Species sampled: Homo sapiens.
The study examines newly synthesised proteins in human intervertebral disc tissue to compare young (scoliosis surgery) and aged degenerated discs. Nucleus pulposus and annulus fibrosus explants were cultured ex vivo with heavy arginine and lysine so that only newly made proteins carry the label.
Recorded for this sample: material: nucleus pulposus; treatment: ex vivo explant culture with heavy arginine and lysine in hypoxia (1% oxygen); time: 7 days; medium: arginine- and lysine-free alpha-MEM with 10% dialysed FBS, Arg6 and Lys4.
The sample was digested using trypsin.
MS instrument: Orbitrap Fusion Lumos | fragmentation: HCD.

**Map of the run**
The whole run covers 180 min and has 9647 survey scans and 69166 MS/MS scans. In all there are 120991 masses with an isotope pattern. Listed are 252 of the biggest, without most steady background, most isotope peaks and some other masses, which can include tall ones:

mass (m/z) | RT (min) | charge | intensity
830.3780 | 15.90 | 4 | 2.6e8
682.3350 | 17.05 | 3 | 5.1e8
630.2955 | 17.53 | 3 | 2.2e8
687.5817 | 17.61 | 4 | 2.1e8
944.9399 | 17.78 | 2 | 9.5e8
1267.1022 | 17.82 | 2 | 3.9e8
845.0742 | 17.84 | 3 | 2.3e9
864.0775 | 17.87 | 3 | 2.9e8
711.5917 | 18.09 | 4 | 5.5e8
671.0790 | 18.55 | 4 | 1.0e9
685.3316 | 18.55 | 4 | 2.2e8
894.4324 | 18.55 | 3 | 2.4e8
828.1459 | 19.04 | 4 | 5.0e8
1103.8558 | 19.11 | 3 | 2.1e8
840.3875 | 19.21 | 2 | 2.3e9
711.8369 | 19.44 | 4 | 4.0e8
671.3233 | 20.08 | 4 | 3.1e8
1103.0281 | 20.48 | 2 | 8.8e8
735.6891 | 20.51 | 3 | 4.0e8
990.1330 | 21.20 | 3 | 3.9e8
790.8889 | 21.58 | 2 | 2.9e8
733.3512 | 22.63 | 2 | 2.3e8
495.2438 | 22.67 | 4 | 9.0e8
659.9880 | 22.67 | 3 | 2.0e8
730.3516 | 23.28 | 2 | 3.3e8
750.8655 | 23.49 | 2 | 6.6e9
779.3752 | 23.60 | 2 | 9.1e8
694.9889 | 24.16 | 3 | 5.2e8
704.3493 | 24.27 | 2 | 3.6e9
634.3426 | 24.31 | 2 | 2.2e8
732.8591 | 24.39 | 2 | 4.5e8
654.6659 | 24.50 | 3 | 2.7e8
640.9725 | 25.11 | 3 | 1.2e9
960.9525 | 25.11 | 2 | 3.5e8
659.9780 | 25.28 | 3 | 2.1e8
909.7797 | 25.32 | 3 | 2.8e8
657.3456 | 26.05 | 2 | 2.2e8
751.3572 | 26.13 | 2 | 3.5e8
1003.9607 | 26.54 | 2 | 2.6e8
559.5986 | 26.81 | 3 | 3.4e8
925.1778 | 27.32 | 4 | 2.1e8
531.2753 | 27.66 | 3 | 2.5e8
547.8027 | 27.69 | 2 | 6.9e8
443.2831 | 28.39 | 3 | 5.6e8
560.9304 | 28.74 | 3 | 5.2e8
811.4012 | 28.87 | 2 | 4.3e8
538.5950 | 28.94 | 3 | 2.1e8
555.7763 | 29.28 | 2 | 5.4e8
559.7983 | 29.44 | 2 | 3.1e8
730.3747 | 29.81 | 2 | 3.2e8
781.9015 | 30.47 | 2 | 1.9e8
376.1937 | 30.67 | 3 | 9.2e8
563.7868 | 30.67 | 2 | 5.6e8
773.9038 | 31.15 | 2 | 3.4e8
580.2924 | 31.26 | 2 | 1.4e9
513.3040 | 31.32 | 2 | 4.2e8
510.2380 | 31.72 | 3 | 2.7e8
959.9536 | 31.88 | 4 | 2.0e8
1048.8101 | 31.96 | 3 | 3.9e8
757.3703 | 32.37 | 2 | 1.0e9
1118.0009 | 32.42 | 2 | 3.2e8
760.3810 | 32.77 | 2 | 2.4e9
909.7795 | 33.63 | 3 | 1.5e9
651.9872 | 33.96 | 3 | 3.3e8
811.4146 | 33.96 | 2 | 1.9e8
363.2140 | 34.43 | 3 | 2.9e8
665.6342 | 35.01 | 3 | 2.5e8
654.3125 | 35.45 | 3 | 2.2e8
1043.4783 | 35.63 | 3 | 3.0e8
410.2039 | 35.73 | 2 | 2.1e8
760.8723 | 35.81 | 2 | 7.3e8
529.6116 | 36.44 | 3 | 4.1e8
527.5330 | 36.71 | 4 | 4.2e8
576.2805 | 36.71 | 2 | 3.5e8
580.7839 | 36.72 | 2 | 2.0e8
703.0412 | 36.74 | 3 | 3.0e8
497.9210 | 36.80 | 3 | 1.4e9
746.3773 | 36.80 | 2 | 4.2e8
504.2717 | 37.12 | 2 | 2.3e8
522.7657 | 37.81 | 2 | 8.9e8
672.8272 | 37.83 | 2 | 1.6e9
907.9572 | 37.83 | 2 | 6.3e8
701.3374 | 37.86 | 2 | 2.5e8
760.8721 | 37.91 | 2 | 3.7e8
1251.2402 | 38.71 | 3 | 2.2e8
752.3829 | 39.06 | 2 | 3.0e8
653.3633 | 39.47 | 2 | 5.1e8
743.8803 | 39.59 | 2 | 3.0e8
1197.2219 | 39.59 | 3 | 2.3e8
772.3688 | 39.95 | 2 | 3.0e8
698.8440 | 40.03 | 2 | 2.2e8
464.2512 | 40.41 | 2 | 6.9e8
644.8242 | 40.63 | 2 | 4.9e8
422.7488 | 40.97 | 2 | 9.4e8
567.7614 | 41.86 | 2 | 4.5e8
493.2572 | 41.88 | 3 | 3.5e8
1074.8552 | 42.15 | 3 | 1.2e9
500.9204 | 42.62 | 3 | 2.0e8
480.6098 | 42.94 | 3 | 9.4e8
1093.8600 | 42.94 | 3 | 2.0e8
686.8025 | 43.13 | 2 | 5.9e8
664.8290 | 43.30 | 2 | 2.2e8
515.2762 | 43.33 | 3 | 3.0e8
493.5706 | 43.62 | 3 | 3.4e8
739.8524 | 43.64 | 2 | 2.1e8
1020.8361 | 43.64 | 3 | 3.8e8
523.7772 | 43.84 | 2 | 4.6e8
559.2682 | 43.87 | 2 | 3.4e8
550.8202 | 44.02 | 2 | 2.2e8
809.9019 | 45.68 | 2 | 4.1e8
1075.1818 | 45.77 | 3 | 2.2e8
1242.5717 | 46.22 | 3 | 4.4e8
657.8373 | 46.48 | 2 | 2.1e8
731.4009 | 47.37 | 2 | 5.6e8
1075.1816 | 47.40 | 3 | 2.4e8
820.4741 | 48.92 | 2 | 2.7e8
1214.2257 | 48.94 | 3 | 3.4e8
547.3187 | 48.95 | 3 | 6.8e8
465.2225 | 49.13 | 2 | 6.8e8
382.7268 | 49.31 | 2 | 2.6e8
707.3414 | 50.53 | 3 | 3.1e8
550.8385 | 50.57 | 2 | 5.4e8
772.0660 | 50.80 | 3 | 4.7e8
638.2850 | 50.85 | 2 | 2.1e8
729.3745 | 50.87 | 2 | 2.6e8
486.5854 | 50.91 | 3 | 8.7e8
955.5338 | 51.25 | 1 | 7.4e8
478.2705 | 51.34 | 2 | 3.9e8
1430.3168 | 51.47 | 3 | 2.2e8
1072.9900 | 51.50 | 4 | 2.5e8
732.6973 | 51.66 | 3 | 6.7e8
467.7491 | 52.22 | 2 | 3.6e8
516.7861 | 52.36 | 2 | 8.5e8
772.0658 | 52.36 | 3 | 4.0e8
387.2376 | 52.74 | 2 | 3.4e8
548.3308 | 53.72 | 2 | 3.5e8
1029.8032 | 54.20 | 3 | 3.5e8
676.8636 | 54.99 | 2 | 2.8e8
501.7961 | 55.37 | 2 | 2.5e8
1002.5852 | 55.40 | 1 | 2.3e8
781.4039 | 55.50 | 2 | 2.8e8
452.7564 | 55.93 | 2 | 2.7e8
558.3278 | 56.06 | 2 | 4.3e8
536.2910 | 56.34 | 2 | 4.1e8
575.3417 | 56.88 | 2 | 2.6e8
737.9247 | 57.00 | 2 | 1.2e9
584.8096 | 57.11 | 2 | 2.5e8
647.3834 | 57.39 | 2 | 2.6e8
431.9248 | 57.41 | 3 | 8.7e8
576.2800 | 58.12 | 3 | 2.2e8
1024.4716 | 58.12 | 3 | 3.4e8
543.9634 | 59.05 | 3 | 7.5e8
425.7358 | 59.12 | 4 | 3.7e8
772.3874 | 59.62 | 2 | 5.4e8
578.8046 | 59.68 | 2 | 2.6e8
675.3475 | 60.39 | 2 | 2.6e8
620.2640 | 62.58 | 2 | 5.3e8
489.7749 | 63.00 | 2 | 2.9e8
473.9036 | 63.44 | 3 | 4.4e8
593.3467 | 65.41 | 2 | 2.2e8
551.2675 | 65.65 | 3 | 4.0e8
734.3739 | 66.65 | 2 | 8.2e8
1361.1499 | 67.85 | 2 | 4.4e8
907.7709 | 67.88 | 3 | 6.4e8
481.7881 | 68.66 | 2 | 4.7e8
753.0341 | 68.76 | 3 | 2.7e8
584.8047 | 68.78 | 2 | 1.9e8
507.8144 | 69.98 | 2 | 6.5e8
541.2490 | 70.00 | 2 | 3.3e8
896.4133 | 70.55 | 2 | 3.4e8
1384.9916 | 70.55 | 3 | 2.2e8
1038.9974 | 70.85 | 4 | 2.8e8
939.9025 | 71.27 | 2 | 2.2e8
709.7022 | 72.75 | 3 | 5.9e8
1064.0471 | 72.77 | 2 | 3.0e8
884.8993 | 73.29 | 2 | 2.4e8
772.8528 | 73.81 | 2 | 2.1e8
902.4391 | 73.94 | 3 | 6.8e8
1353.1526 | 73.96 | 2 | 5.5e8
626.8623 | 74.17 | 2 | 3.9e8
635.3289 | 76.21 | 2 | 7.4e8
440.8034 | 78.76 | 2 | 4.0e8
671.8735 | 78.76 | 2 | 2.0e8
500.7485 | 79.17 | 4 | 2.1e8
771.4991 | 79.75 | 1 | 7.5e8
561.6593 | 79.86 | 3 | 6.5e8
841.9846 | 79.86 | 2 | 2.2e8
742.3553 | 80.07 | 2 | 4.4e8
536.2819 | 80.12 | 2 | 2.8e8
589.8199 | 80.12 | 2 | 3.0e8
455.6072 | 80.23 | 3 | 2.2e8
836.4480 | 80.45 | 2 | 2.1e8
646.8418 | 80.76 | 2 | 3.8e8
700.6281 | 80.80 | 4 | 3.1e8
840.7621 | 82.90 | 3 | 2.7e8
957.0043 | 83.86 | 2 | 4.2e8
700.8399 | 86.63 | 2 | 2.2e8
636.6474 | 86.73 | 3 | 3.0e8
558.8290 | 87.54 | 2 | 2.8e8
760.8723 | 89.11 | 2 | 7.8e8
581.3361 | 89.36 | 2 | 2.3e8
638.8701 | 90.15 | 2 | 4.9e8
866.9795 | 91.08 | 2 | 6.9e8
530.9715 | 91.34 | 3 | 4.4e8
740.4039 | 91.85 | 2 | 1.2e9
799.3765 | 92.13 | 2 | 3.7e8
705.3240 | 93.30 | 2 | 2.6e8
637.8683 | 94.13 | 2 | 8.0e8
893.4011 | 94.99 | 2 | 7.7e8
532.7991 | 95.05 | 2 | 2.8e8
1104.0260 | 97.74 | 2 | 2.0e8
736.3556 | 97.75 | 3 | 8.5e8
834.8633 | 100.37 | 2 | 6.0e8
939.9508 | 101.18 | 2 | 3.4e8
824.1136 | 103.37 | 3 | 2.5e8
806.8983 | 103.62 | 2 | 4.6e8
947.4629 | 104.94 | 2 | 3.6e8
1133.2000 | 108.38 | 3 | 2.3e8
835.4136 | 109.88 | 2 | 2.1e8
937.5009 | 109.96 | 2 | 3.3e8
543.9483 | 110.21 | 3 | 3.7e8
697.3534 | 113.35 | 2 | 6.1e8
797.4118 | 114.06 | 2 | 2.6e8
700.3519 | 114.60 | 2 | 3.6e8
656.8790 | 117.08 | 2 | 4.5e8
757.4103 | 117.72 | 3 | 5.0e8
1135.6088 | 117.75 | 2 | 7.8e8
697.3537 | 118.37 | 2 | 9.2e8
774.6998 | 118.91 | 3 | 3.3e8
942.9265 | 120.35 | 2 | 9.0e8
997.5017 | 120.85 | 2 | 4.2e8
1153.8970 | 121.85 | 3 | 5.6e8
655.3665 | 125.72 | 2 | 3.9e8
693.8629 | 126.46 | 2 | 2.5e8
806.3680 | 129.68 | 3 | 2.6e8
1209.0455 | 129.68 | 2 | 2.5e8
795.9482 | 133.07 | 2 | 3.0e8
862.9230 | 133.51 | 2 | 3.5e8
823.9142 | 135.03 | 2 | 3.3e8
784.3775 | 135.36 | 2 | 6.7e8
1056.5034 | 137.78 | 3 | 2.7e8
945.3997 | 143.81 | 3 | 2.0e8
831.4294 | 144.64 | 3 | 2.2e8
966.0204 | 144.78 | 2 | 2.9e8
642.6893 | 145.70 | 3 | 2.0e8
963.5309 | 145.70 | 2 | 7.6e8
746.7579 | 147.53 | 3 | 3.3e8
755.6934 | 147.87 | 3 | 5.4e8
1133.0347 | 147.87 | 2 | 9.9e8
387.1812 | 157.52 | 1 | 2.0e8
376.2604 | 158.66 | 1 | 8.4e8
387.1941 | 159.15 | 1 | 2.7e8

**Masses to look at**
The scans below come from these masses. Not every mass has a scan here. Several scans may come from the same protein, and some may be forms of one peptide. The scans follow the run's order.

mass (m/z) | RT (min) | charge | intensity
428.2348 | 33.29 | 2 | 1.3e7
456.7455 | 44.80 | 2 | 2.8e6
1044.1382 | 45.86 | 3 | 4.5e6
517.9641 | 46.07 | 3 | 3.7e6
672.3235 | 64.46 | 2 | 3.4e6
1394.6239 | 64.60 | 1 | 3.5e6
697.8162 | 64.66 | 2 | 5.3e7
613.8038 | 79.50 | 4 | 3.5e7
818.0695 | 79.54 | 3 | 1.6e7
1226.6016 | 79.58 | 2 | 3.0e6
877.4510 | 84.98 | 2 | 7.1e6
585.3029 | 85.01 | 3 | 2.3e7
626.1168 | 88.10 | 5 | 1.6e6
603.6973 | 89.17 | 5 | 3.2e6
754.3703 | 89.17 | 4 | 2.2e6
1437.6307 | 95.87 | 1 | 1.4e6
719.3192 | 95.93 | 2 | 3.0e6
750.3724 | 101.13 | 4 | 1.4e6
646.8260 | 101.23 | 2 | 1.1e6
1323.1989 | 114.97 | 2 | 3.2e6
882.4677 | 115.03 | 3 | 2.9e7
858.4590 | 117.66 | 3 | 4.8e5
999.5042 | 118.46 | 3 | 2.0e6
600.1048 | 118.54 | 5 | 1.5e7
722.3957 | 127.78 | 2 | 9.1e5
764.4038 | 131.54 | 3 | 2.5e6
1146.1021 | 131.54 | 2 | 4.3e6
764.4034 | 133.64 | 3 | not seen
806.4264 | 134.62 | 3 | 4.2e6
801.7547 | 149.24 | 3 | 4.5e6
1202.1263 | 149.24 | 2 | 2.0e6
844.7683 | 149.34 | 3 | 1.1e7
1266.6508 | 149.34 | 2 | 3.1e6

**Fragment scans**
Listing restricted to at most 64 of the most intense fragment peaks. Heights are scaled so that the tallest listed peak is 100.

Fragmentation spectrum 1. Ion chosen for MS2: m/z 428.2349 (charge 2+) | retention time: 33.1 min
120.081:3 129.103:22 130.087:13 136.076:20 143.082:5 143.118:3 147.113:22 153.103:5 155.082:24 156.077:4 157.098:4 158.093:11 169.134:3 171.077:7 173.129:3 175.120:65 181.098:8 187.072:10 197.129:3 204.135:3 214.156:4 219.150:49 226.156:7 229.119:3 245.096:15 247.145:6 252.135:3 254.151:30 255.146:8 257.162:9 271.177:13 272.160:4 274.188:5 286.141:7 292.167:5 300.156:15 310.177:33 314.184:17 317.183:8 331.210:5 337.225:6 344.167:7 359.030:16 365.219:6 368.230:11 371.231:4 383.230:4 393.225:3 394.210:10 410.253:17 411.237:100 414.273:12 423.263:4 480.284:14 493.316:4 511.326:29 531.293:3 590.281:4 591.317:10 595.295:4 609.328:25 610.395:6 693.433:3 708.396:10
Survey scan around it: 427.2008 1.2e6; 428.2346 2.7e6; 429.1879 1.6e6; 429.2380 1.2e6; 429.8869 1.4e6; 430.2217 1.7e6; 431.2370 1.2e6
First choice: FVEGIYK (prob. 95%)
Source protein: Transthyretin (TTR, P02766)
Identified fragments: 120.081 [F immonium] | 129.103 [y1-H2O] | 130.087 [y1-NH3] | 136.076 [Y immonium] | 147.113 [y1] | 219.150 [a2] | 247.145 [b2] | 286.141 [internal VEG] | 292.167 [y2-H2O] | 300.156 [internal EGI] | 310.177 [y2] | 423.263 [y3] | 480.284 [y4] | 591.317 [y5-H2O] | 609.328 [y5] | 708.396 [y6]

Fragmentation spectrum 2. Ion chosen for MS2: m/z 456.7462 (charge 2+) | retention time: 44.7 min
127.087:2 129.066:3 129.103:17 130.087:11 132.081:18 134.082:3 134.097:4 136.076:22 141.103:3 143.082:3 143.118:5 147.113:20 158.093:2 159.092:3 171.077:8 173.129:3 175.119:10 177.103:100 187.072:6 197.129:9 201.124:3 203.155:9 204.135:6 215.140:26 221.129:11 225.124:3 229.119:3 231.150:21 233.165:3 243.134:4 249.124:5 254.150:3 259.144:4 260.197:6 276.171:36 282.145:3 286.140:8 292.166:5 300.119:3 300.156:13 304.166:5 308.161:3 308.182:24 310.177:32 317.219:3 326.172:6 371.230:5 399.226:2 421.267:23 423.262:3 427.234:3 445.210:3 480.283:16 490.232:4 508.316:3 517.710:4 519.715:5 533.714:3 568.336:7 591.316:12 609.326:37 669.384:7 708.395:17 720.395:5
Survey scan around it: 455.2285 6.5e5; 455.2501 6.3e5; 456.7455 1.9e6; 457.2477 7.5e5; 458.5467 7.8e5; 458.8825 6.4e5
Relative to scan 1, this peptide measures about 57.02 Da heavier. The peaks in common include that scan's y1, y2, y3, y4, y5 and y6. Moved by the same mass: scan 1's b2 to 304.166.
First choice: (cam)-FVEGIYK (prob. 65%); (cam)-FVEGLYK (prob. 25%)
Source protein: Transthyretin (TTR, P02766)
Identified fragments, taking the likeliest candidate: 129.103 [y1-H2O] | 130.087 [y1-NH3] | 136.076 [Y immonium] | 147.113 [y1] | 177.103 [a1] | 187.072 [internal EG] | 201.124 [internal VE-CO] | 229.119 [internal VE] | 276.171 [a2] | 282.145 [internal EGI-H2O] | 286.140 [internal VEG] | 292.166 [y2-H2O] | 300.156 [internal EGI] | 304.166 [b2] | 310.177 [y2] | 399.226 [internal VEGI] | 423.262 [y3] | 480.283 [y4] | 490.232 [b4] | 591.316 [y5-H2O] | 609.326 [y5] | 708.395 [y6]

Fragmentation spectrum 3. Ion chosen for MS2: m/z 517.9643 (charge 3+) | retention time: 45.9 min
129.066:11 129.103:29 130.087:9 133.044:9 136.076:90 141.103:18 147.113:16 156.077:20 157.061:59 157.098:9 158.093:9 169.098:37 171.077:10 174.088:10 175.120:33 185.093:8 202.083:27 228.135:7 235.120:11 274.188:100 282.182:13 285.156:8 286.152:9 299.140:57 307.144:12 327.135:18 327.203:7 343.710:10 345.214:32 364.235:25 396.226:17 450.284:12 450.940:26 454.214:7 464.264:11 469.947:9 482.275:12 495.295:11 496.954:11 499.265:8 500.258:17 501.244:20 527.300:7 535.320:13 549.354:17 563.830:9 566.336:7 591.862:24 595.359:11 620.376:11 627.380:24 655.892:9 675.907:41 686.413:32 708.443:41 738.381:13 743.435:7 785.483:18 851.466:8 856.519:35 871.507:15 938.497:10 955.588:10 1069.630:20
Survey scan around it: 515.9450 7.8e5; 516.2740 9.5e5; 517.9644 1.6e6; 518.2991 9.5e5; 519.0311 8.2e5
First choice: unidentified

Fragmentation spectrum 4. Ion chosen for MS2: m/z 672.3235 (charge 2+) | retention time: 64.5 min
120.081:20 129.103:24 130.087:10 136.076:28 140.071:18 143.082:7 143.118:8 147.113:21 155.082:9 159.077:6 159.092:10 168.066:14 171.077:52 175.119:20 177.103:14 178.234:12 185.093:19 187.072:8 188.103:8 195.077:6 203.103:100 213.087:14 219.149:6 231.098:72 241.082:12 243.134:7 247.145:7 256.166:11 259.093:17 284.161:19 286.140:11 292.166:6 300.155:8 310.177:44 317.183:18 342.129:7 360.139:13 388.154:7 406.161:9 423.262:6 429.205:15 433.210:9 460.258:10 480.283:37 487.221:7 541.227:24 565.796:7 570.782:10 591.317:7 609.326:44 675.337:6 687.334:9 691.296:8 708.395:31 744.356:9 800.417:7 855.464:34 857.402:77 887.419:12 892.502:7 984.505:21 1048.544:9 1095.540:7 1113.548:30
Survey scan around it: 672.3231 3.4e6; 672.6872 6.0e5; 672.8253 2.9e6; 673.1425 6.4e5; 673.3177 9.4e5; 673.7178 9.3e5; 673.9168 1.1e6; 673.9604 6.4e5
Compared with scan 1, the neutral mass is about 488.18 Da heavier. Recurring here: scan 1's y1, y2, y3, y4, y5 and y6.
First choice: TEEEFVEGIYK (prob. 99%)
Source protein: Transthyretin (TTR, P02766)
Identified fragments: 120.081 [F immonium] | 129.103 [y1-H2O] | 130.087 [y1-NH3] | 136.076 [Y immonium] | 147.113 [y1] | 159.077 [internal EG-CO] | 187.072 [internal EG] | 203.103 [a2] | 213.087 [b2-H2O] | 219.149 [internal FV-CO] | 231.098 [b2] | 241.082 [internal EE-H2O] | 247.145 [internal FV] | 259.093 [internal EE] | 286.140 [internal VEG] | 292.166 [y2-H2O] | 300.155 [internal EGI] | 310.177 [y2] | 342.129 [b3-H2O] | 360.139 [b3] | 388.154 [internal EEF-H2O] | 406.161 [internal EEF] | 423.262 [y3] | 433.210 [internal FVEG] | 480.283 [y4] | 591.317 [y5-H2O] | 609.326 [y5] | 708.395 [y6] | 855.464 [y7] | 984.505 [y8] | 1095.540 [y9-H2O] | 1113.548 [y9]

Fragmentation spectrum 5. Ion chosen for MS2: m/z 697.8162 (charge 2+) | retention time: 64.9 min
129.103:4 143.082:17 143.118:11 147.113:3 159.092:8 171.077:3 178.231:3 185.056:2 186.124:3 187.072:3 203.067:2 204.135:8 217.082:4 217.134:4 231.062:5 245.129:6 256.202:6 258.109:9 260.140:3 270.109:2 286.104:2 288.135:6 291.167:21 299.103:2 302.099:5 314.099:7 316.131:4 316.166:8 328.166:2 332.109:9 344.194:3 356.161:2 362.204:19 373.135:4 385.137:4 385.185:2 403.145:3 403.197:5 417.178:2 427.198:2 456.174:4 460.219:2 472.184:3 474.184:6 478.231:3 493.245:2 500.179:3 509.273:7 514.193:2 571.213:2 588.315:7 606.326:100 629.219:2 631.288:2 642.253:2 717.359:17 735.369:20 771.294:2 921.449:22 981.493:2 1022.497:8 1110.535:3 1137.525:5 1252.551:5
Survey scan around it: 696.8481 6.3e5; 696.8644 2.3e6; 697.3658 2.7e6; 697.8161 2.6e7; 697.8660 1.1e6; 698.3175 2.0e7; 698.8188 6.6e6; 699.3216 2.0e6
First choice: AADDTWEPFASGK (prob. 99%)
Source protein: Transthyretin (TTR, P02766)
Identified fragments: 129.103 [y1-H2O] | 143.082 [b2] | 147.113 [y1] | 159.092 [W immonium] | 186.124 [y2-H2O] | 187.072 [internal AD] | 203.067 [internal DD-CO] | 204.135 [y2] | 217.082 [internal DT] | 217.134 [internal PF-CO] | 231.062 [internal DD] | 245.129 [internal PF] | 258.109 [b3] | 260.140 [internal TW-CO] | 288.135 [internal TW] | 291.167 [y3] | 302.099 [internal ADD] | 314.099 [internal DDT-H2O] | 316.131 [internal WE] | 316.166 [internal PFA] | 332.109 [internal DDT] | 344.194 [y4-H2O] | 362.204 [y4] | 373.135 [b4] | 403.145 [internal ADDT] | 403.197 [internal PFAS] | 417.178 [internal TWE] | 456.174 [b5-H2O] | 460.219 [internal PFASG] | 474.184 [b5] | 509.273 [y5] | 588.315 [y6-H2O] | 606.326 [y6] | 642.253 [b6-H2O] | 717.359 [y7-H2O] | 735.369 [y7] | 771.294 [b7-H2O] | 921.449 [y8] | 1022.497 [y9] | 1137.525 [y10] | 1252.551 [y11]

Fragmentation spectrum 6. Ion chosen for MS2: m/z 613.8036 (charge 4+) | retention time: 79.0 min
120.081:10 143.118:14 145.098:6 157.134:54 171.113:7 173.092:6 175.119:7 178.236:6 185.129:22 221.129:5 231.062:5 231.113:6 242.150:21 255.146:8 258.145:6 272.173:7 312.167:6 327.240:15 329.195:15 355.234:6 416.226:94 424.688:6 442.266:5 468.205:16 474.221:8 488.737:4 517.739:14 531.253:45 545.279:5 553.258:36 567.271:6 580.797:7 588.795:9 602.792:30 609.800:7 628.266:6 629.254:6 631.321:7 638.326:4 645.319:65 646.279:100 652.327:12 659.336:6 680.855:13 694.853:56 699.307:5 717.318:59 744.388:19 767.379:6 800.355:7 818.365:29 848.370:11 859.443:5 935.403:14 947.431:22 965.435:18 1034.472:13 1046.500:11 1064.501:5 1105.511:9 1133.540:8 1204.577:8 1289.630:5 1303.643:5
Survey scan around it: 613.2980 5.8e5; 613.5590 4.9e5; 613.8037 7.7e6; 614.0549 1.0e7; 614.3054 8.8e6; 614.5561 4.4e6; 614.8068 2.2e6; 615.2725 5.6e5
First choice: ALGISPFHEHAEVVFTAN(deam)DSGPR (prob. 99%)
Source protein: Transthyretin (TTR, P02766)
Identified fragments: 120.081 [F immonium] | 143.118 [internal LG-CO] | 145.098 [internal TA-CO] | 157.134 [a2] | 171.113 [internal LG] | 173.092 [internal TA] | 175.119 [y1] | 185.129 [b2] | 231.062 [internal N(deam)D] | 242.150 [b3] | 255.146 [y2-NH3] | 258.145 [internal GIS] | 272.173 [y2] | 312.167 [y3-NH3] | 327.240 [a4] | 329.195 [y3] | 355.234 [b4] | 416.226 [y4] | 442.266 [b5] | 531.253 [y5] | 545.279 [b10²⁺] | 580.797 [b11²⁺] | 628.266 [y6-H2O] | 629.254 [y6-NH3] | 645.319 [b12²⁺] | 646.279 [y6] | 694.853 [b13²⁺] | 699.307 [y7-H2O] | 717.318 [y7] | 744.388 [b14²⁺] | 800.355 [y8-H2O] | 818.365 [y8] | 859.443 [b16-H2O²⁺] | 947.431 [y9-H2O] | 965.435 [y9] | 1046.500 [y10-H2O] | 1064.501 [y10] | 1289.630 [b12]

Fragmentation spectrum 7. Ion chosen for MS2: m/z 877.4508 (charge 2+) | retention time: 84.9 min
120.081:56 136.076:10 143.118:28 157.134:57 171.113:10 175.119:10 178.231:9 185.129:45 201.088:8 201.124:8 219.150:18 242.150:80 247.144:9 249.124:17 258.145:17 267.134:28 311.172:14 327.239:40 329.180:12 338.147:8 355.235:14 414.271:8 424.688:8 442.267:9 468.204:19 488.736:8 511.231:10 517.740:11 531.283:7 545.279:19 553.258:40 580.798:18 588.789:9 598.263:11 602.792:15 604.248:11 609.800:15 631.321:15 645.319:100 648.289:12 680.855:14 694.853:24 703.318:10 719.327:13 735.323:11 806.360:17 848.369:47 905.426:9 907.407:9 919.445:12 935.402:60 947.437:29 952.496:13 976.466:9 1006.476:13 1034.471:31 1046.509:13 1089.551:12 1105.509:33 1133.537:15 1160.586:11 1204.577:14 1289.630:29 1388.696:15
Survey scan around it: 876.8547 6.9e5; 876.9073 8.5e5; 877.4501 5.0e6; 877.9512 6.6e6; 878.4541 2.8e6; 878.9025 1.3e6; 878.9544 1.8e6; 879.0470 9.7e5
Relative to scan 6, this peptide measures about 698.30 Da lighter. The peaks in common include scan 6's b3, b4, b5, b10²⁺, b11²⁺, b12, b12²⁺ and b13²⁺. Shifted by that mass: that scan's y9 to 267.134 (y2 here).
First choice: ALGISPFHEHAEVVFT (prob. 99%)
Source protein: Transthyretin (TTR, P02766)
Identified fragments: 120.081 [F immonium] | 143.118 [internal LG-CO] | 157.134 [a2] | 171.113 [internal LG] | 185.129 [b2] | 201.088 [internal AE] | 201.124 [internal IS] | 219.150 [internal VF-CO] | 242.150 [b3] | 247.144 [internal VF] | 249.124 [y2-H2O] | 258.145 [internal GIS] | 267.134 [y2] | 327.239 [a4] | 338.147 [internal EHA] | 355.235 [b4] | 414.271 [a5] | 442.267 [b5] | 511.231 [internal PFHE] | 545.279 [b10²⁺] | 580.798 [b11²⁺] | 645.319 [b12²⁺] | 648.289 [internal PFHEH] | 694.853 [b13²⁺] | 719.327 [internal PFHEHA] | 952.496 [b9] | 1089.551 [b10] | 1160.586 [b11] | 1289.630 [b12] | 1388.696 [b13]

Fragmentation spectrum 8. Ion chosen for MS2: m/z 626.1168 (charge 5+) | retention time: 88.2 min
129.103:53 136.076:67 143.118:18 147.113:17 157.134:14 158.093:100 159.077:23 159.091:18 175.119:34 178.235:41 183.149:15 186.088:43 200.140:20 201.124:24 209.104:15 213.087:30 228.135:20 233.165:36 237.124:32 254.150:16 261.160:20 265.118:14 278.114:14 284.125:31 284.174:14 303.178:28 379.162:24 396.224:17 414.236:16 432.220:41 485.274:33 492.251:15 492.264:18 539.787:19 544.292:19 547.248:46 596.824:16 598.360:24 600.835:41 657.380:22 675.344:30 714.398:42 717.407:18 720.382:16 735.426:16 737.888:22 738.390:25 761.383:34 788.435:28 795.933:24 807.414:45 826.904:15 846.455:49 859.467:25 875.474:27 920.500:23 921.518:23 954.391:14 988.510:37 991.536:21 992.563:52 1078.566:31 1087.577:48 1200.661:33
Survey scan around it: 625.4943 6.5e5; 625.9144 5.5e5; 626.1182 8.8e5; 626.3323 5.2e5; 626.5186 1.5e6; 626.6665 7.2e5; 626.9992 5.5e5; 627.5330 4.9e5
First choice: KVADALTN(deam)AVAHVDDMPN(deam)ALSALSDLHAHK (prob. 90%)
Source protein: Hemoglobin subunit alpha (HBA1, P69905) (or a close relative)
Identified fragments: 129.103 [y1-H2O] | 147.113 [y1] | 284.125 [internal PN(deam)A] | 284.174 [y2] | 303.178 [y5²⁺] | 396.224 [b4-H2O] | 414.236 [b4] | 485.274 [b5] | 492.264 [y4] | 539.787 [y10²⁺] | 596.824 [b12²⁺] | 598.360 [b6] | 720.382 [y6] | 737.888 [y14²⁺] | 738.390 [y14²⁺ 13C] | 761.383 [b15²⁺] | 807.414 [y7] | 826.904 [b16²⁺] | 920.500 [y8] | 991.536 [y9] | 1078.566 [y10]

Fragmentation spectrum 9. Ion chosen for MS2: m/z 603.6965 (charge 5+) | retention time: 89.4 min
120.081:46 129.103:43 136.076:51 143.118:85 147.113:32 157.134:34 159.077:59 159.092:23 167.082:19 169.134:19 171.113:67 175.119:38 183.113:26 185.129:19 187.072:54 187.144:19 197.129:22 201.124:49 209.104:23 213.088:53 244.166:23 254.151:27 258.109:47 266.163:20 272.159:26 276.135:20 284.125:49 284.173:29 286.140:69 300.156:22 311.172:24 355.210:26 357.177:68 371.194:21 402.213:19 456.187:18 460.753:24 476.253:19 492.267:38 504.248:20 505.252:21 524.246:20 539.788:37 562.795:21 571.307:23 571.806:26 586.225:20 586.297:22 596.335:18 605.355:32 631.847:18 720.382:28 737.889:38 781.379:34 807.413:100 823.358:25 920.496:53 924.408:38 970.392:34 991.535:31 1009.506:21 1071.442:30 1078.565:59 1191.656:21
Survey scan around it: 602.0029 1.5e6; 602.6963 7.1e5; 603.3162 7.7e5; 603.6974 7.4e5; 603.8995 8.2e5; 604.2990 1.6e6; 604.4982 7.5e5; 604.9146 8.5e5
Against scan 8, this peptide measures about 112.10 Da lighter. Recurring here: scan 8's y4, y6, y7, y8, y9, y10, y10²⁺ and y14²⁺.
First choice: VADALTN(deam)AVAHVDDM(ox)PN(deam)ALSALSDLHAHK (prob. 85%); something unlisted (prob. 15%)
Source protein: Hemoglobin subunit alpha (HBA1, P69905) (or a close relative)
Identified fragments: 129.103 [y1-H2O] | 143.118 [a2] | 147.113 [y1] | 157.134 [internal AL-CO] | 159.077 [internal SA] | 171.113 [b2] | 183.113 [internal LS-H2O] | 185.129 [internal AL] | 187.072 [internal AD] | 201.124 [internal LS] | 209.104 [internal AH] | 213.088 [internal PN(deam)] | 254.151 [internal ALS-H2O] | 258.109 [internal ADA] | 266.163 [y2-H2O] | 272.159 [internal ALS] | 284.125 [internal PN(deam)A] | 284.173 [y2] | 286.140 [b3] | 300.156 [internal DAL] | 355.210 [y3] | 357.177 [b4] | 371.194 [internal ADAL] | 460.753 [y8²⁺] | 492.267 [y4] | 539.788 [y10²⁺] | 571.307 [b6] | 596.335 [y11²⁺] | 605.355 [y5] | 631.847 [y12²⁺] | 720.382 [y6] | 737.889 [y14²⁺] | 807.413 [y7] | 920.496 [y8] | 991.535 [y9] | 1078.565 [y10] | 1191.656 [y11]

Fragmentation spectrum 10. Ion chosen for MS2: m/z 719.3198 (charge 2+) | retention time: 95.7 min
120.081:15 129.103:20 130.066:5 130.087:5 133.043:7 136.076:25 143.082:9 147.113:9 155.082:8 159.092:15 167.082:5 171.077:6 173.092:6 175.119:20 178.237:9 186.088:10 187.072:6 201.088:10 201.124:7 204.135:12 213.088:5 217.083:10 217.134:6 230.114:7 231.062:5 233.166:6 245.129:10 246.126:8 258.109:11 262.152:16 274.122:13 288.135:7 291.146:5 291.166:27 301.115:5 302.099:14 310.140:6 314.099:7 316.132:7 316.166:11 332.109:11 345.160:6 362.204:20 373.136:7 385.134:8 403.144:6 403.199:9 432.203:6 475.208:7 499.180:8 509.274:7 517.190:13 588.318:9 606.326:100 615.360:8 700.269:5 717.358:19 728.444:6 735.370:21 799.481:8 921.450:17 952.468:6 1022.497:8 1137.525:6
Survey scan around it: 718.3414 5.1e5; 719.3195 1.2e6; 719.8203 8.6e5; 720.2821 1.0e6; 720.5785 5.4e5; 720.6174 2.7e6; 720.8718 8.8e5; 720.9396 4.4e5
Against scan 5, the neutral mass is about 43.01 Da heavier. The peaks in common include that scan's y3, y4, y5, y6, y7, y8, y9 and y10. Shifted by that mass: scan 5's b2 to 186.088, b3 to 301.115, b5 to 517.190.
First choice: (carb)-AADDTWEPFASGK (prob. 85%); something unlisted (prob. 15%)
Source protein: Transthyretin (TTR, P02766)
Identified fragments: 120.081 [F immonium] | 129.103 [y1-H2O] | 130.087 [y1-NH3] | 147.113 [y1] | 159.092 [W immonium] | 186.088 [b2] | 187.072 [internal AD] | 204.135 [y2] | 217.083 [internal DT] | 217.134 [internal PF-CO] | 231.062 [internal DD] | 245.129 [internal PF] | 288.135 [internal TW] | 291.166 [y3] | 301.115 [b3] | 302.099 [internal ADD] | 314.099 [internal DDT-H2O] | 316.132 [internal WE] | 316.166 [internal PFA] | 332.109 [internal DDT] | 362.204 [y4] | 403.144 [internal ADDT] | 403.199 [internal PFAS] | 499.180 [b5-H2O] | 509.274 [y5] | 517.190 [b5] | 588.318 [y6-H2O] | 606.326 [y6] | 717.358 [y7-H2O] | 735.370 [y7] | 921.450 [y8] | 1022.497 [y9] | 1137.525 [y10]

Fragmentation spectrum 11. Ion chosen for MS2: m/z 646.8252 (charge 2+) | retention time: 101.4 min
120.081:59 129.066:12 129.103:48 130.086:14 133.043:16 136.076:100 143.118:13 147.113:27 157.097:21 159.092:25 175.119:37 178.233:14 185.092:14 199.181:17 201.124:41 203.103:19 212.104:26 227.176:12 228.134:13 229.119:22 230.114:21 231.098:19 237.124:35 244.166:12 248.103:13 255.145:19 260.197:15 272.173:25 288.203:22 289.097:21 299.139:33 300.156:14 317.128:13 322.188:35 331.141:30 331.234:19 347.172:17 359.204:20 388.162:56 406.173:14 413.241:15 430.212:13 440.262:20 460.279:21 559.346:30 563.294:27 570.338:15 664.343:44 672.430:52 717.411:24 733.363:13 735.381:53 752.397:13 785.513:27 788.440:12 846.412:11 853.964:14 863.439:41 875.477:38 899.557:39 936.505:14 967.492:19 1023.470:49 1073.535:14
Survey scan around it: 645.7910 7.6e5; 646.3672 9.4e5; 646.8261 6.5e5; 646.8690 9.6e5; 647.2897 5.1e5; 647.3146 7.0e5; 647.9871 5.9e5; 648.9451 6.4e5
First choice: (carb)-LIC(cam)QATGFSPR (prob. 90%)
Source protein: Immunoglobulin heavy constant mu (IGHM, P01871) (or a close relative)
Identified fragments: 120.081 [F immonium] | 129.103 [a1] | 133.043 [C(cam) immonium] | 157.097 [b1] | 175.119 [y1] | 212.104 [internal ATG-H2O] | 230.114 [internal ATG] | 255.145 [y2-NH3] | 272.173 [y2] | 359.204 [y3] | 430.212 [b3] | 563.294 [y5] | 664.343 [y6] | 735.381 [y7] | 846.412 [y8-NH3] | 863.439 [y8] | 1023.470 [y9]

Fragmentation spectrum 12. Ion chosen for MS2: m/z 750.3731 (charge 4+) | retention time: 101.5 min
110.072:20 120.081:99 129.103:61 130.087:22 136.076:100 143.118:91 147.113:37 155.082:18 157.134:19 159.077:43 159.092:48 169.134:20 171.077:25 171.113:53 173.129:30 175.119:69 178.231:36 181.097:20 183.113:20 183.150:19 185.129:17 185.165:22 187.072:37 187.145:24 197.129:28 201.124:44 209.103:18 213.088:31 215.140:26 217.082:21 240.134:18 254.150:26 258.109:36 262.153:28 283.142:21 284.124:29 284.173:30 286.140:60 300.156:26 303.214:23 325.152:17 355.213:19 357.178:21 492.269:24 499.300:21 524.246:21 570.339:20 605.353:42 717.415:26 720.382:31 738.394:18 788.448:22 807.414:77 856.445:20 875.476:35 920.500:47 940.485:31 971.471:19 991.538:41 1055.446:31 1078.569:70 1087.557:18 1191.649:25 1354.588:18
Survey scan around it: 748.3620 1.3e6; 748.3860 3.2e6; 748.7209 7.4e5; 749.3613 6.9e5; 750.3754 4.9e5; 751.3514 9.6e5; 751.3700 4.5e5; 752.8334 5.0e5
First choice: VADALTN(deam)AVAHVDDMPNALSALSDLHAHK as its M+1 isotope (prob. 40%); VADALTN(deam)AVAHVDDMPN(deam)ALSALSDLHAHK (prob. 35%); VADALTNAVAHVDDMPN(deam)ALSALSDLHAHK as its M+1 isotope (prob. 5%); something unlisted (prob. 20%)
Source protein: Hemoglobin subunit alpha (HBA1, P69905) (or a close relative)
Identified fragments, taking the likeliest candidate: 110.072 [H immonium] | 129.103 [y1-H2O] | 130.087 [y1-NH3] | 143.118 [a2] | 147.113 [y1] | 171.113 [b2] | 258.109 [internal ADA] | 283.142 [internal PNA] | 284.173 [y2] | 286.140 [b3] | 300.156 [internal DAL] | 355.213 [y3] | 357.178 [b4] | 492.269 [y4] | 605.353 [y5] | 720.382 [y6] | 807.414 [y7] | 856.445 [b9] | 920.500 [y8] | 991.538 [y9] | 1078.569 [y10] | 1191.649 [y11]

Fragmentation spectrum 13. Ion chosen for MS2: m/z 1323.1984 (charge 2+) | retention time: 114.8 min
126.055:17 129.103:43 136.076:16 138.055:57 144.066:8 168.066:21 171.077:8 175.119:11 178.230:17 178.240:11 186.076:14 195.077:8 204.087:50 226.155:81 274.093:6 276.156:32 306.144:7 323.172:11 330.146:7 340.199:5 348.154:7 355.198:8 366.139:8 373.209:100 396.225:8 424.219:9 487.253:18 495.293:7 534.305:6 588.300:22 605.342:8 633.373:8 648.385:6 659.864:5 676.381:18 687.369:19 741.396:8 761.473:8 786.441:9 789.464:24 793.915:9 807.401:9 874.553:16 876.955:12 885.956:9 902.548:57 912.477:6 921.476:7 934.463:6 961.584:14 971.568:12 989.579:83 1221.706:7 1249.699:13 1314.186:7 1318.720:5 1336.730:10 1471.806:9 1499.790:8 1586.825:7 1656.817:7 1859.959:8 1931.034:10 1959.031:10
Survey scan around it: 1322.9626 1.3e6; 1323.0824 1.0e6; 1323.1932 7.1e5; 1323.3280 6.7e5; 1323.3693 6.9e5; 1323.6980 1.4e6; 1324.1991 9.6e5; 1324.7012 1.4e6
First choice: RYTIAALLSPYSYSTTAVVTNPKE (prob. 99%)
Source protein: Transthyretin (TTR, P02766)
Identified fragments: 136.076 [Y immonium] | 226.155 [internal PK] | 276.156 [y2] | 330.146 [internal SPY-H2O] | 340.199 [internal NPK] | 348.154 [internal SPY] | 355.198 [y3-H2O] | 373.209 [y3] | 487.253 [y4] | 534.305 [b4] | 588.300 [y5] | 605.342 [b5] | 648.385 [a6] | 659.864 [b12-H2O²⁺] | 676.381 [b6] | 687.369 [y6] | 741.396 [b13-H2O²⁺] | 761.473 [a7] | 786.441 [y7] | 789.464 [b7] | 793.915 [b14²⁺] | 874.553 [a8] | 885.956 [b16-H2O²⁺] | 902.548 [b8] | 921.476 [b17-H2O²⁺] | 961.584 [a9] | 971.568 [b9-H2O] | 989.579 [b9] | 1221.706 [a11] | 1249.699 [b11] | 1314.186 [prec-H2O²⁺] | 1318.720 [b12-H2O] | 1336.730 [b12] | 1471.806 [a13] | 1499.790 [b13] | 1586.825 [b14] | 1656.817 [y15] | 1859.959 [b17] | 1931.034 [a18] | 1959.031 [b18]

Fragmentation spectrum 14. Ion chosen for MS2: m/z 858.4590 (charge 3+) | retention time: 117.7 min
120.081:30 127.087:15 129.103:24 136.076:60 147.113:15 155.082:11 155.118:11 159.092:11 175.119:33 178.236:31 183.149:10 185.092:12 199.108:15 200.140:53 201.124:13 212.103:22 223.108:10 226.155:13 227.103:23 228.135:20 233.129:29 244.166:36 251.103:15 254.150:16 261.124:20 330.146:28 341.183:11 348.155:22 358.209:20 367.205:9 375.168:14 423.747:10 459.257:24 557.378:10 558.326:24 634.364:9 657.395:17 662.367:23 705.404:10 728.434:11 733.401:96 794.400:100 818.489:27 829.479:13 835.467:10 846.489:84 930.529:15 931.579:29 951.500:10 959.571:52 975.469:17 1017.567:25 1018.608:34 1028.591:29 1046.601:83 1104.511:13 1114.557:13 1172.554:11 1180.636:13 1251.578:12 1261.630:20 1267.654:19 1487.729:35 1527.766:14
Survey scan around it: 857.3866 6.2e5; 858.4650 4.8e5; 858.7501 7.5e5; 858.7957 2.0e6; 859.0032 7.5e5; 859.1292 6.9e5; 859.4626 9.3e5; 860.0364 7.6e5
First choice: (cam)-RYTIAALLSPYSYSTTAVVTNPK (prob. 60%); something unlisted (prob. 40%)
Source protein: Transthyretin (TTR, P02766), if the peptide is right
Identified fragments: 129.103 [y1-H2O] | 136.076 [Y immonium] | 147.113 [y1] | 185.092 [internal SP] | 201.124 [internal LS] | 212.103 [internal NP] | 223.108 [internal YS-CO] | 226.155 [y2-H2O] | 233.129 [internal PY-CO] | 244.166 [y2] | 251.103 [internal YS] | 261.124 [internal PY] | 330.146 [internal SPY-H2O] | 341.183 [y3-NH3] | 348.155 [internal SPY] | 358.209 [y3] | 367.205 [b6²⁺] | 423.747 [b7²⁺] | 459.257 [y4] | 558.326 [y5] | 657.395 [y6] | 662.367 [b5] | 705.404 [a6] | 728.434 [y7] | 733.401 [b6] | 818.489 [a7] | 829.479 [y8] | 846.489 [b7] | 930.529 [y9] | 931.579 [a8] | 959.571 [b8] | 1017.567 [y10] | 1018.608 [a9] | 1028.591 [b9-H2O] | 1046.601 [b9] | 1180.636 [y11] | 1267.654 [y12] | 1527.766 [y14]

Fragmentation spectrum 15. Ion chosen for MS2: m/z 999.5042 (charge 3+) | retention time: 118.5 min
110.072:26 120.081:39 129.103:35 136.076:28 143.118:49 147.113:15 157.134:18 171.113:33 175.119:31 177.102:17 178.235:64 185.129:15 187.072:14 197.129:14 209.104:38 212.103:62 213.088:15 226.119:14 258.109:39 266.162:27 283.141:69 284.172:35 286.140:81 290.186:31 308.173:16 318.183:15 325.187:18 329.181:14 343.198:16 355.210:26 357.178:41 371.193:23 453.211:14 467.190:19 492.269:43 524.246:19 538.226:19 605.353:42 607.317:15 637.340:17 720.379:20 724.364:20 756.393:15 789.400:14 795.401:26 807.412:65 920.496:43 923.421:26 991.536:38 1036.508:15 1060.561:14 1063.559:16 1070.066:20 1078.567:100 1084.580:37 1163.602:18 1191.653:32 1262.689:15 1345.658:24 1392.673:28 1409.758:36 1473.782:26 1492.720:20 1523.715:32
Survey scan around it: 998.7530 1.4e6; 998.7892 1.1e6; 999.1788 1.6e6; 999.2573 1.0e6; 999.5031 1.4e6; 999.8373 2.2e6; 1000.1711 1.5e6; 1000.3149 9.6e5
Compared with scan 9, the neutral mass is about 17.96 Da lighter. Recurring here: that scan's y4, y5, y6, y7, y8, y9, y10 and y11.
First choice: VADALTNAVAHVDDMPNALSALSDLHAHK (prob. 99%)
Source protein: Hemoglobin subunit alpha (HBA1, P69905) (or a close relative)
Identified fragments: 110.072 [H immonium] | 129.103 [y1-H2O] | 143.118 [a2] | 147.113 [y1] | 157.134 [internal AL-CO] | 171.113 [b2] | 185.129 [internal AL] | 187.072 [internal AD] | 209.104 [internal AH] | 212.103 [internal PN] | 258.109 [internal ADA] | 266.162 [y2-H2O] | 283.141 [internal PNA] | 284.172 [y2] | 286.140 [b3] | 308.173 [internal VAH] | 329.181 [a4] | 343.198 [internal ALSA] | 355.210 [y3] | 357.178 [b4] | 371.193 [internal ADAL] | 453.211 [internal SDLH] | 467.190 [internal HVDD] | 492.269 [y4] | 605.353 [y5] | 720.379 [y6] | 756.393 [b8] | 789.400 [y7-H2O] | 807.412 [y7] | 920.496 [y8] | 991.536 [y9] | 1060.561 [y10-H2O] | 1063.559 [b11] | 1078.567 [y10] | 1191.653 [y11] | 1262.689 [y12] | 1392.673 [b14] | 1473.782 [y14] | 1523.715 [b15]

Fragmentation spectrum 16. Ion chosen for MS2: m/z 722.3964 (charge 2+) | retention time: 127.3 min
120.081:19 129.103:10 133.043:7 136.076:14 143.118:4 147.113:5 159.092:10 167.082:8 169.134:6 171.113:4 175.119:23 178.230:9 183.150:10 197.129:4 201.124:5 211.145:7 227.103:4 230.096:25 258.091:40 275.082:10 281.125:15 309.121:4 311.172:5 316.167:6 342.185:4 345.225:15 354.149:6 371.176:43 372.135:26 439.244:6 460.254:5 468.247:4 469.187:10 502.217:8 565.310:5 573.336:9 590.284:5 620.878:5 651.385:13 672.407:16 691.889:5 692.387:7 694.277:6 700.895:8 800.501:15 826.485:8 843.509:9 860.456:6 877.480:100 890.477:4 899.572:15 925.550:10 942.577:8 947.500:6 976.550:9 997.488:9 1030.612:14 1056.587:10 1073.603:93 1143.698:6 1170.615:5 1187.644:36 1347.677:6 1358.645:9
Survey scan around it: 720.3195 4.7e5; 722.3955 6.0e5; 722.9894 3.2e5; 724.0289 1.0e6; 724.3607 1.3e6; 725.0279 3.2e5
First choice: C(cam)PLMVK(carb)VLDAVR (prob. 85%); something unlisted (prob. 15%)
Source protein: Transthyretin (TTR, P02766)
Identified fragments: 133.043 [a1] | 175.119 [y1] | 230.096 [a2] | 258.091 [b2] | 342.185 [internal PLM] | 345.225 [y3] | 371.176 [b3] | 460.254 [y4] | 502.217 [b4] | 573.336 [y5] | 672.407 [y6] | 826.485 [y7-NH3] | 843.509 [y7] | 925.550 [y8-NH3] | 942.577 [y8] | 1056.587 [y9-NH3] | 1170.615 [b10]

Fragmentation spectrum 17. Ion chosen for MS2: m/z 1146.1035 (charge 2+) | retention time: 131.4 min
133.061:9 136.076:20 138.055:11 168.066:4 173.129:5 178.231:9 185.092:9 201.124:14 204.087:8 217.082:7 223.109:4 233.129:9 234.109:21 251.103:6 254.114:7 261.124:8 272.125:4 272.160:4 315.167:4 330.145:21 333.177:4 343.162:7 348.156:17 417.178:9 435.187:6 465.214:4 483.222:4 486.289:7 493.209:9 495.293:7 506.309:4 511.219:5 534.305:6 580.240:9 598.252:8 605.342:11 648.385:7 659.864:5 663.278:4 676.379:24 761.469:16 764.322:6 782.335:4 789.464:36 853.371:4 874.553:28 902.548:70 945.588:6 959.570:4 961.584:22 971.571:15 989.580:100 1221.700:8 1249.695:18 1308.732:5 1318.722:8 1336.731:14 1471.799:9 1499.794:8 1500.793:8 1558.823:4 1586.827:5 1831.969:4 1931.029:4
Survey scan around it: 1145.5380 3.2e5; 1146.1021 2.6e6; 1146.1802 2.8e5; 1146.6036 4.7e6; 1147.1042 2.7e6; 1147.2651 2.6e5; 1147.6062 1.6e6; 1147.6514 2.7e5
Compared with scan 13, the neutral mass is about 354.19 Da lighter. Shared peaks include scan 13's b6, b7, b8, b9, b11, b12, b13 and b14. Shifted by that mass: that scan's y4 to 133.061 (y1 here), y5 to 234.109 (y2 here), y6 to 333.177 (y3 here).
First choice: RYTIAALLSPYSYSTTAVVTN (prob. 99%)
Source protein: Transthyretin (TTR, P02766)
Identified fragments: 133.061 [y1] | 136.076 [Y immonium] | 173.129 [internal LS-CO] | 185.092 [internal SP] | 201.124 [internal LS] | 217.082 [y2-NH3] | 223.109 [internal YS-CO] | 233.129 [internal PY-CO] | 234.109 [y2] | 251.103 [internal YS] | 261.124 [internal PY] | 272.160 [internal TAV] | 315.167 [y3-H2O] | 330.145 [internal SPY-H2O] | 333.177 [y3] | 348.156 [internal SPY] | 435.187 [internal SPYS] | 506.309 [a4] | 511.219 [internal PYSY] | 534.305 [b4] | 598.252 [internal PYSYS] | 605.342 [b5] | 648.385 [a6] | 659.864 [b12-H2O²⁺] | 676.379 [b6] | 761.469 [a7] | 789.464 [b7] | 874.553 [a8] | 902.548 [b8] | 961.584 [a9] | 971.571 [b9-H2O] | 989.580 [b9] | 1221.700 [a11] | 1249.695 [b11] | 1308.732 [a12] | 1318.722 [b12-H2O] | 1336.731 [b12] | 1471.799 [a13] | 1499.794 [b13] | 1500.793 [b13 13C] | 1558.823 [a14] | 1586.827 [b14]

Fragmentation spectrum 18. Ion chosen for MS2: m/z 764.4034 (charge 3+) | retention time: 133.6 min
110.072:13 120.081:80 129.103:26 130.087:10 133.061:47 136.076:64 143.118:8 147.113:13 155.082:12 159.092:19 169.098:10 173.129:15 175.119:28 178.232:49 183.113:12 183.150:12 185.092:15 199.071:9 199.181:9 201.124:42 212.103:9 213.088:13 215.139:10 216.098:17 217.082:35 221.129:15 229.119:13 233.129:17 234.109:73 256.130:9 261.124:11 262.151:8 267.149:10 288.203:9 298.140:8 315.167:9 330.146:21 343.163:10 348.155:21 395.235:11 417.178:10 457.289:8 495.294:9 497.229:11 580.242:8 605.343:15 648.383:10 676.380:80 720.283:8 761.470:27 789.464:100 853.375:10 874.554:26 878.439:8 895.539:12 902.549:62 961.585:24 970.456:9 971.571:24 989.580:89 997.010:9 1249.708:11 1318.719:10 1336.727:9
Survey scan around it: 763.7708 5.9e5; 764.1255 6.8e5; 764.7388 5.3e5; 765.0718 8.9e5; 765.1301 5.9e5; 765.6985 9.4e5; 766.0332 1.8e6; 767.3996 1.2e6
Same neutral mass as scan 17, at another charge, but 2 min later. Recurring here: scan 17's b6, b7, b8, b9, b11, b12, y1 and y2.
First choice: RYTIAALLSPYSYSTTAVVTN (prob. 90%)
Source protein: Transthyretin (TTR, P02766)
Identified fragments: 133.061 [y1] | 136.076 [Y immonium] | 173.129 [internal LS-CO] | 183.113 [internal LS-H2O] | 185.092 [internal SP] | 201.124 [internal LS] | 215.139 [internal TI] | 216.098 [y2-H2O] | 217.082 [y2-NH3] | 233.129 [internal PY-CO] | 234.109 [y2] | 261.124 [internal PY] | 315.167 [y3-H2O] | 330.146 [internal SPY-H2O] | 348.155 [internal SPY] | 395.235 [b7²⁺] | 495.294 [b9²⁺] | 605.343 [b5] | 648.383 [a6] | 676.380 [b6] | 761.470 [a7] | 789.464 [b7] | 874.554 [a8] | 902.549 [b8] | 961.585 [a9] | 971.571 [b9-H2O] | 989.580 [b9] | 1249.708 [b11] | 1318.719 [b12-H2O] | 1336.727 [b12]

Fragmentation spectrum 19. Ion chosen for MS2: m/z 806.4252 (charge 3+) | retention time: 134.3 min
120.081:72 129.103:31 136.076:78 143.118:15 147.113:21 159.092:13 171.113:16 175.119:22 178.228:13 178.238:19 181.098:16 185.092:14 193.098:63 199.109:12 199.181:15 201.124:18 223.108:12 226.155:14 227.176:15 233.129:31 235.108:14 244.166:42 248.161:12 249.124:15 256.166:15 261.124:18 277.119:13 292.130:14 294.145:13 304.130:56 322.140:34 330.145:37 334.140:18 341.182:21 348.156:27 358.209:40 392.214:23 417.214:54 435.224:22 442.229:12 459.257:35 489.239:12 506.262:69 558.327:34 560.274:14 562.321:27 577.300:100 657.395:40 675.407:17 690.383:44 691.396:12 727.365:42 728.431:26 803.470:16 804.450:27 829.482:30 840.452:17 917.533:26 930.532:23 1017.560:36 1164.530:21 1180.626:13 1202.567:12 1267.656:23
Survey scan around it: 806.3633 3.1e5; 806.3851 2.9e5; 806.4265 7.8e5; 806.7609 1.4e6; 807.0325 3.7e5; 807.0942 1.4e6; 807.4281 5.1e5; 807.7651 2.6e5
First choice: (cam)-YTIAALLSPYSYSTTAVVTNPK (prob. 75%); something unlisted (prob. 25%)
Source protein: Transthyretin (TTR, P02766), if the peptide is right
Identified fragments: 129.103 [y1-H2O] | 136.076 [Y immonium] | 143.118 [internal AV-CO] | 147.113 [y1] | 171.113 [internal AV] | 185.092 [internal SP] | 193.098 [a1] | 199.181 [internal LL-CO] | 201.124 [internal LS] | 226.155 [y2-H2O] | 227.176 [internal LL] | 233.129 [internal PY-CO] | 244.166 [y2] | 256.166 [internal IAA] | 261.124 [internal PY] | 294.145 [a2] | 304.130 [b2-H2O] | 322.140 [b2] | 330.145 [internal SPY-H2O] | 341.182 [y3-NH3] | 348.156 [internal SPY] | 358.209 [y3] | 417.214 [b3-H2O] | 435.224 [b3] | 442.229 [y4-NH3] | 459.257 [y4] | 506.262 [b4] | 558.327 [y5] | 577.300 [b5] | 657.395 [y6] | 690.383 [b6] | 728.431 [y7] | 803.470 [b7] | 829.482 [y8] | 930.532 [y9] | 1017.560 [y10] | 1180.626 [y11] | 1267.656 [y12]

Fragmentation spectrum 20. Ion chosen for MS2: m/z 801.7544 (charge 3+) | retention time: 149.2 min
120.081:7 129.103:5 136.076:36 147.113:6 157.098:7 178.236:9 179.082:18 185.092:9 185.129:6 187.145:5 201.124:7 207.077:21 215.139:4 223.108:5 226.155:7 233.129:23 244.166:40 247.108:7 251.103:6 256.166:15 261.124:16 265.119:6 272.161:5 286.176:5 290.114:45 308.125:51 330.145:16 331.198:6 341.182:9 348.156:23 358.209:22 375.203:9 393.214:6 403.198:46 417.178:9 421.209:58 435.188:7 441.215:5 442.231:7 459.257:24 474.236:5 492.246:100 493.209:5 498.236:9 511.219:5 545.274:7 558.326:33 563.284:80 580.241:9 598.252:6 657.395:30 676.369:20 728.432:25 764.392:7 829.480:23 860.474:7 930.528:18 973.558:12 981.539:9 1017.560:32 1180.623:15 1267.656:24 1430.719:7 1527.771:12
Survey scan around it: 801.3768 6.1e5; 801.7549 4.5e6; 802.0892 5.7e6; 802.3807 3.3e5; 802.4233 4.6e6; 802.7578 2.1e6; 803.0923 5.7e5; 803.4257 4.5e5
First choice: (carb)-YTIAALLSPYSYSTTAVVTNPK (prob. 90%)
Source protein: Transthyretin (TTR, P02766)
Identified fragments: 129.103 [y1-H2O] | 136.076 [Y immonium] | 147.113 [y1] | 157.098 [internal SP-CO] | 179.082 [a1] | 185.092 [internal SP] | 185.129 [internal IA] | 187.145 [internal TI-CO] | 201.124 [internal LS] | 207.077 [b1] | 215.139 [internal TI] | 223.108 [internal YS-CO] | 226.155 [y2-H2O] | 233.129 [internal PY-CO] | 244.166 [y2] | 251.103 [internal YS] | 256.166 [internal IAA] | 261.124 [internal PY] | 272.161 [internal TAV] | 286.176 [internal TIA] | 290.114 [b2-H2O] | 308.125 [b2] | 330.145 [internal SPY-H2O] | 341.182 [y3-NH3] | 348.156 [internal SPY] | 358.209 [y3] | 393.214 [a3] | 403.198 [b3-H2O] | 421.209 [b3] | 435.188 [internal SPYS] | 442.231 [y4-NH3] | 459.257 [y4] | 474.236 [b4-H2O] | 492.246 [b4] | 511.219 [internal PYSY] | 545.274 [b5-H2O] | 558.326 [y5] | 563.284 [b5] | 598.252 [internal PYSYS] | 657.395 [y6] | 676.369 [b6] | 728.432 [y7] | 764.392 [y14²⁺] | 829.480 [y8] | 930.528 [y9] | 1017.560 [y10] | 1180.623 [y11] | 1267.656 [y12] | 1430.719 [y13] | 1527.771 [y14]

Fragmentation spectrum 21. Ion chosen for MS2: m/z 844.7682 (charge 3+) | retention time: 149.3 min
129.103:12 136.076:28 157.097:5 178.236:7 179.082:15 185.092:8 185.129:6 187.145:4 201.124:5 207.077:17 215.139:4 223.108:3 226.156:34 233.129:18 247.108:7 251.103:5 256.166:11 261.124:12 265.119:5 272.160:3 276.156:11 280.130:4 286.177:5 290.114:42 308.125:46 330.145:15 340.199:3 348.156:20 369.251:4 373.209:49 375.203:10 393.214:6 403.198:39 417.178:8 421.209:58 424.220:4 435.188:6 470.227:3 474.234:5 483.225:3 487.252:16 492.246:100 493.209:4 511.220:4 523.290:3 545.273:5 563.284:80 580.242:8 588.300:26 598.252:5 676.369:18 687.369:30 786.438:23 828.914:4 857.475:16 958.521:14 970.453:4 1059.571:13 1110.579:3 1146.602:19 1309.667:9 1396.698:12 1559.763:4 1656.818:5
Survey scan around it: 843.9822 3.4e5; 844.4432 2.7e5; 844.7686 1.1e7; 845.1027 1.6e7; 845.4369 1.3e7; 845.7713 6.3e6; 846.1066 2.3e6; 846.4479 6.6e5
Relative to scan 20, the neutral mass is about 129.04 Da heavier. The peaks in common include that scan's b1, b2, b3, b4, b5 and b6. Moved by the same mass: scan 20's y1 to 276.156 (y2 here), y2 to 373.209 (y3 here), y3 to 487.252 (y4 here), y4 to 588.300 (y5 here), y5 to 687.369 (y6 here).
First choice: (carb)-YTIAALLSPYSYSTTAVVTNPKE (prob. 90%)
Source protein: Transthyretin (TTR, P02766)
Identified fragments: 136.076 [Y immonium] | 157.097 [internal SP-CO] | 179.082 [a1] | 185.092 [internal SP] | 185.129 [internal IA] | 187.145 [internal TI-CO] | 201.124 [internal LS] | 207.077 [b1] | 215.139 [internal TI] | 223.108 [internal YS-CO] | 226.156 [internal PK] | 233.129 [internal PY-CO] | 251.103 [internal YS] | 256.166 [internal IAA] | 261.124 [internal PY] | 272.160 [internal TAV] | 276.156 [y2] | 280.130 [a2] | 286.177 [internal TIA] | 290.114 [b2-H2O] | 308.125 [b2] | 330.145 [internal SPY-H2O] | 340.199 [internal NPK] | 348.156 [internal SPY] | 369.251 [internal IAAL] | 373.209 [y3] | 393.214 [a3] | 403.198 [b3-H2O] | 421.209 [b3] | 435.188 [internal SPYS] | 470.227 [y4-NH3] | 474.234 [b4-H2O] | 487.252 [y4] | 492.246 [b4] | 511.220 [internal PYSY] | 545.273 [b5-H2O] | 563.284 [b5] | 588.300 [y5] | 598.252 [internal PYSYS] | 676.369 [b6] | 687.369 [y6] | 786.438 [y7] | 828.914 [y15²⁺] | 857.475 [y8] | 958.521 [y9] | 1059.571 [y10] | 1146.602 [y11] | 1309.667 [y12] | 1396.698 [y13] | 1559.763 [y14] | 1656.818 [y15]

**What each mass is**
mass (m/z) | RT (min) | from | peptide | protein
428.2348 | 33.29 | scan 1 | FVEGIYK | TTR
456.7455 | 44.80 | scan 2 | (cam)-FVEGIYK (I or L uncertain) | TTR
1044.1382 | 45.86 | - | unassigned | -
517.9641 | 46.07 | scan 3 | unassigned | -
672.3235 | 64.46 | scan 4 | TEEEFVEGIYK | TTR
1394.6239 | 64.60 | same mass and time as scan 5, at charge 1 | AADDTWEPFASGK | TTR
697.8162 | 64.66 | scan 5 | AADDTWEPFASGK | TTR
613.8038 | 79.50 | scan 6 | ALGISPFHEHAEVVFTAN(deam)DSGPR | TTR
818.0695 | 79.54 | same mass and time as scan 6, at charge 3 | ALGISPFHEHAEVVFTAN(deam)DSGPR | TTR
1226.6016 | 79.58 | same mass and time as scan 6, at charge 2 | ALGISPFHEHAEVVFTAN(deam)DSGPR | TTR
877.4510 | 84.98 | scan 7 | ALGISPFHEHAEVVFT | TTR
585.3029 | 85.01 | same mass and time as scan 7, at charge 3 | ALGISPFHEHAEVVFT | TTR
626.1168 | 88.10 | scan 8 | KVADALTN(deam)AVAHVDDMPN(deam)ALSALSDLHAHK | HBA1 (or a close relative)
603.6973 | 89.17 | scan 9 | VADALTN(deam)AVAHVDDM(ox)PN(deam)ALSALSDLHAHK | HBA1 (or a close relative)
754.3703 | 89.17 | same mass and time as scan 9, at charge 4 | VADALTN(deam)AVAHVDDM(ox)PN(deam)ALSALSDLHAHK | HBA1 (or a close relative)
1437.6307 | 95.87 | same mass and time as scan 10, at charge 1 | (carb)-AADDTWEPFASGK | TTR
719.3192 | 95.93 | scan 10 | (carb)-AADDTWEPFASGK | TTR
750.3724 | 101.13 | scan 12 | VADALTN(deam)AVAHVDDMPNALSALSDLHAHK as its M+1 isotope (uncertain) | HBA1 (or a close relative)
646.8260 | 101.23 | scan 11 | (carb)-LIC(cam)QATGFSPR | IGHM (or a close relative)
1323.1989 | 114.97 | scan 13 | RYTIAALLSPYSYSTTAVVTNPKE | TTR
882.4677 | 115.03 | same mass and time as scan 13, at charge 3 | RYTIAALLSPYSYSTTAVVTNPKE | TTR
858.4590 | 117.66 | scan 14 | (cam)-RYTIAALLSPYSYSTTAVVTNPK (uncertain) | TTR, if the peptide is right
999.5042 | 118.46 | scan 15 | VADALTNAVAHVDDMPNALSALSDLHAHK | HBA1 (or a close relative)
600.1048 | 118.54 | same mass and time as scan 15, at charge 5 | VADALTNAVAHVDDMPNALSALSDLHAHK | HBA1 (or a close relative)
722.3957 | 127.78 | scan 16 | C(cam)PLMVK(carb)VLDAVR | TTR
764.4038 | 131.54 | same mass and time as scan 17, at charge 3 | RYTIAALLSPYSYSTTAVVTN | TTR
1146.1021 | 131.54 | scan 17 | RYTIAALLSPYSYSTTAVVTN | TTR
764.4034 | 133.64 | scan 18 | RYTIAALLSPYSYSTTAVVTN | TTR
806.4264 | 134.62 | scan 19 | (cam)-YTIAALLSPYSYSTTAVVTNPK (uncertain) | TTR, if the peptide is right
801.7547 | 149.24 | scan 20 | (carb)-YTIAALLSPYSYSTTAVVTNPK | TTR
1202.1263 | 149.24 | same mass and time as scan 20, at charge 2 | (carb)-YTIAALLSPYSYSTTAVVTNPK | TTR
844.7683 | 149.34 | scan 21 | (carb)-YTIAALLSPYSYSTTAVVTNPKE | TTR
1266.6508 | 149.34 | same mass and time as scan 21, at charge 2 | (carb)-YTIAALLSPYSYSTTAVVTNPKE | TTR

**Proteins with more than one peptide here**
- Scans 1, 2, 4, 5, 6, 7, 10, 13, 16, 17, 18, 20 and 21: 10 peptides of Transthyretin (TTR, P02766). These scans cover residues 30-41, 56-68, 80-90 and 101-147 of its 147 residues. Scans 14 and 19 may belong here too.
- Scans 8, 9, 12 and 15: 2 peptides of Hemoglobin subunit alpha (HBA1, P69905). These scans cover residues 62-91 of its 142 residues.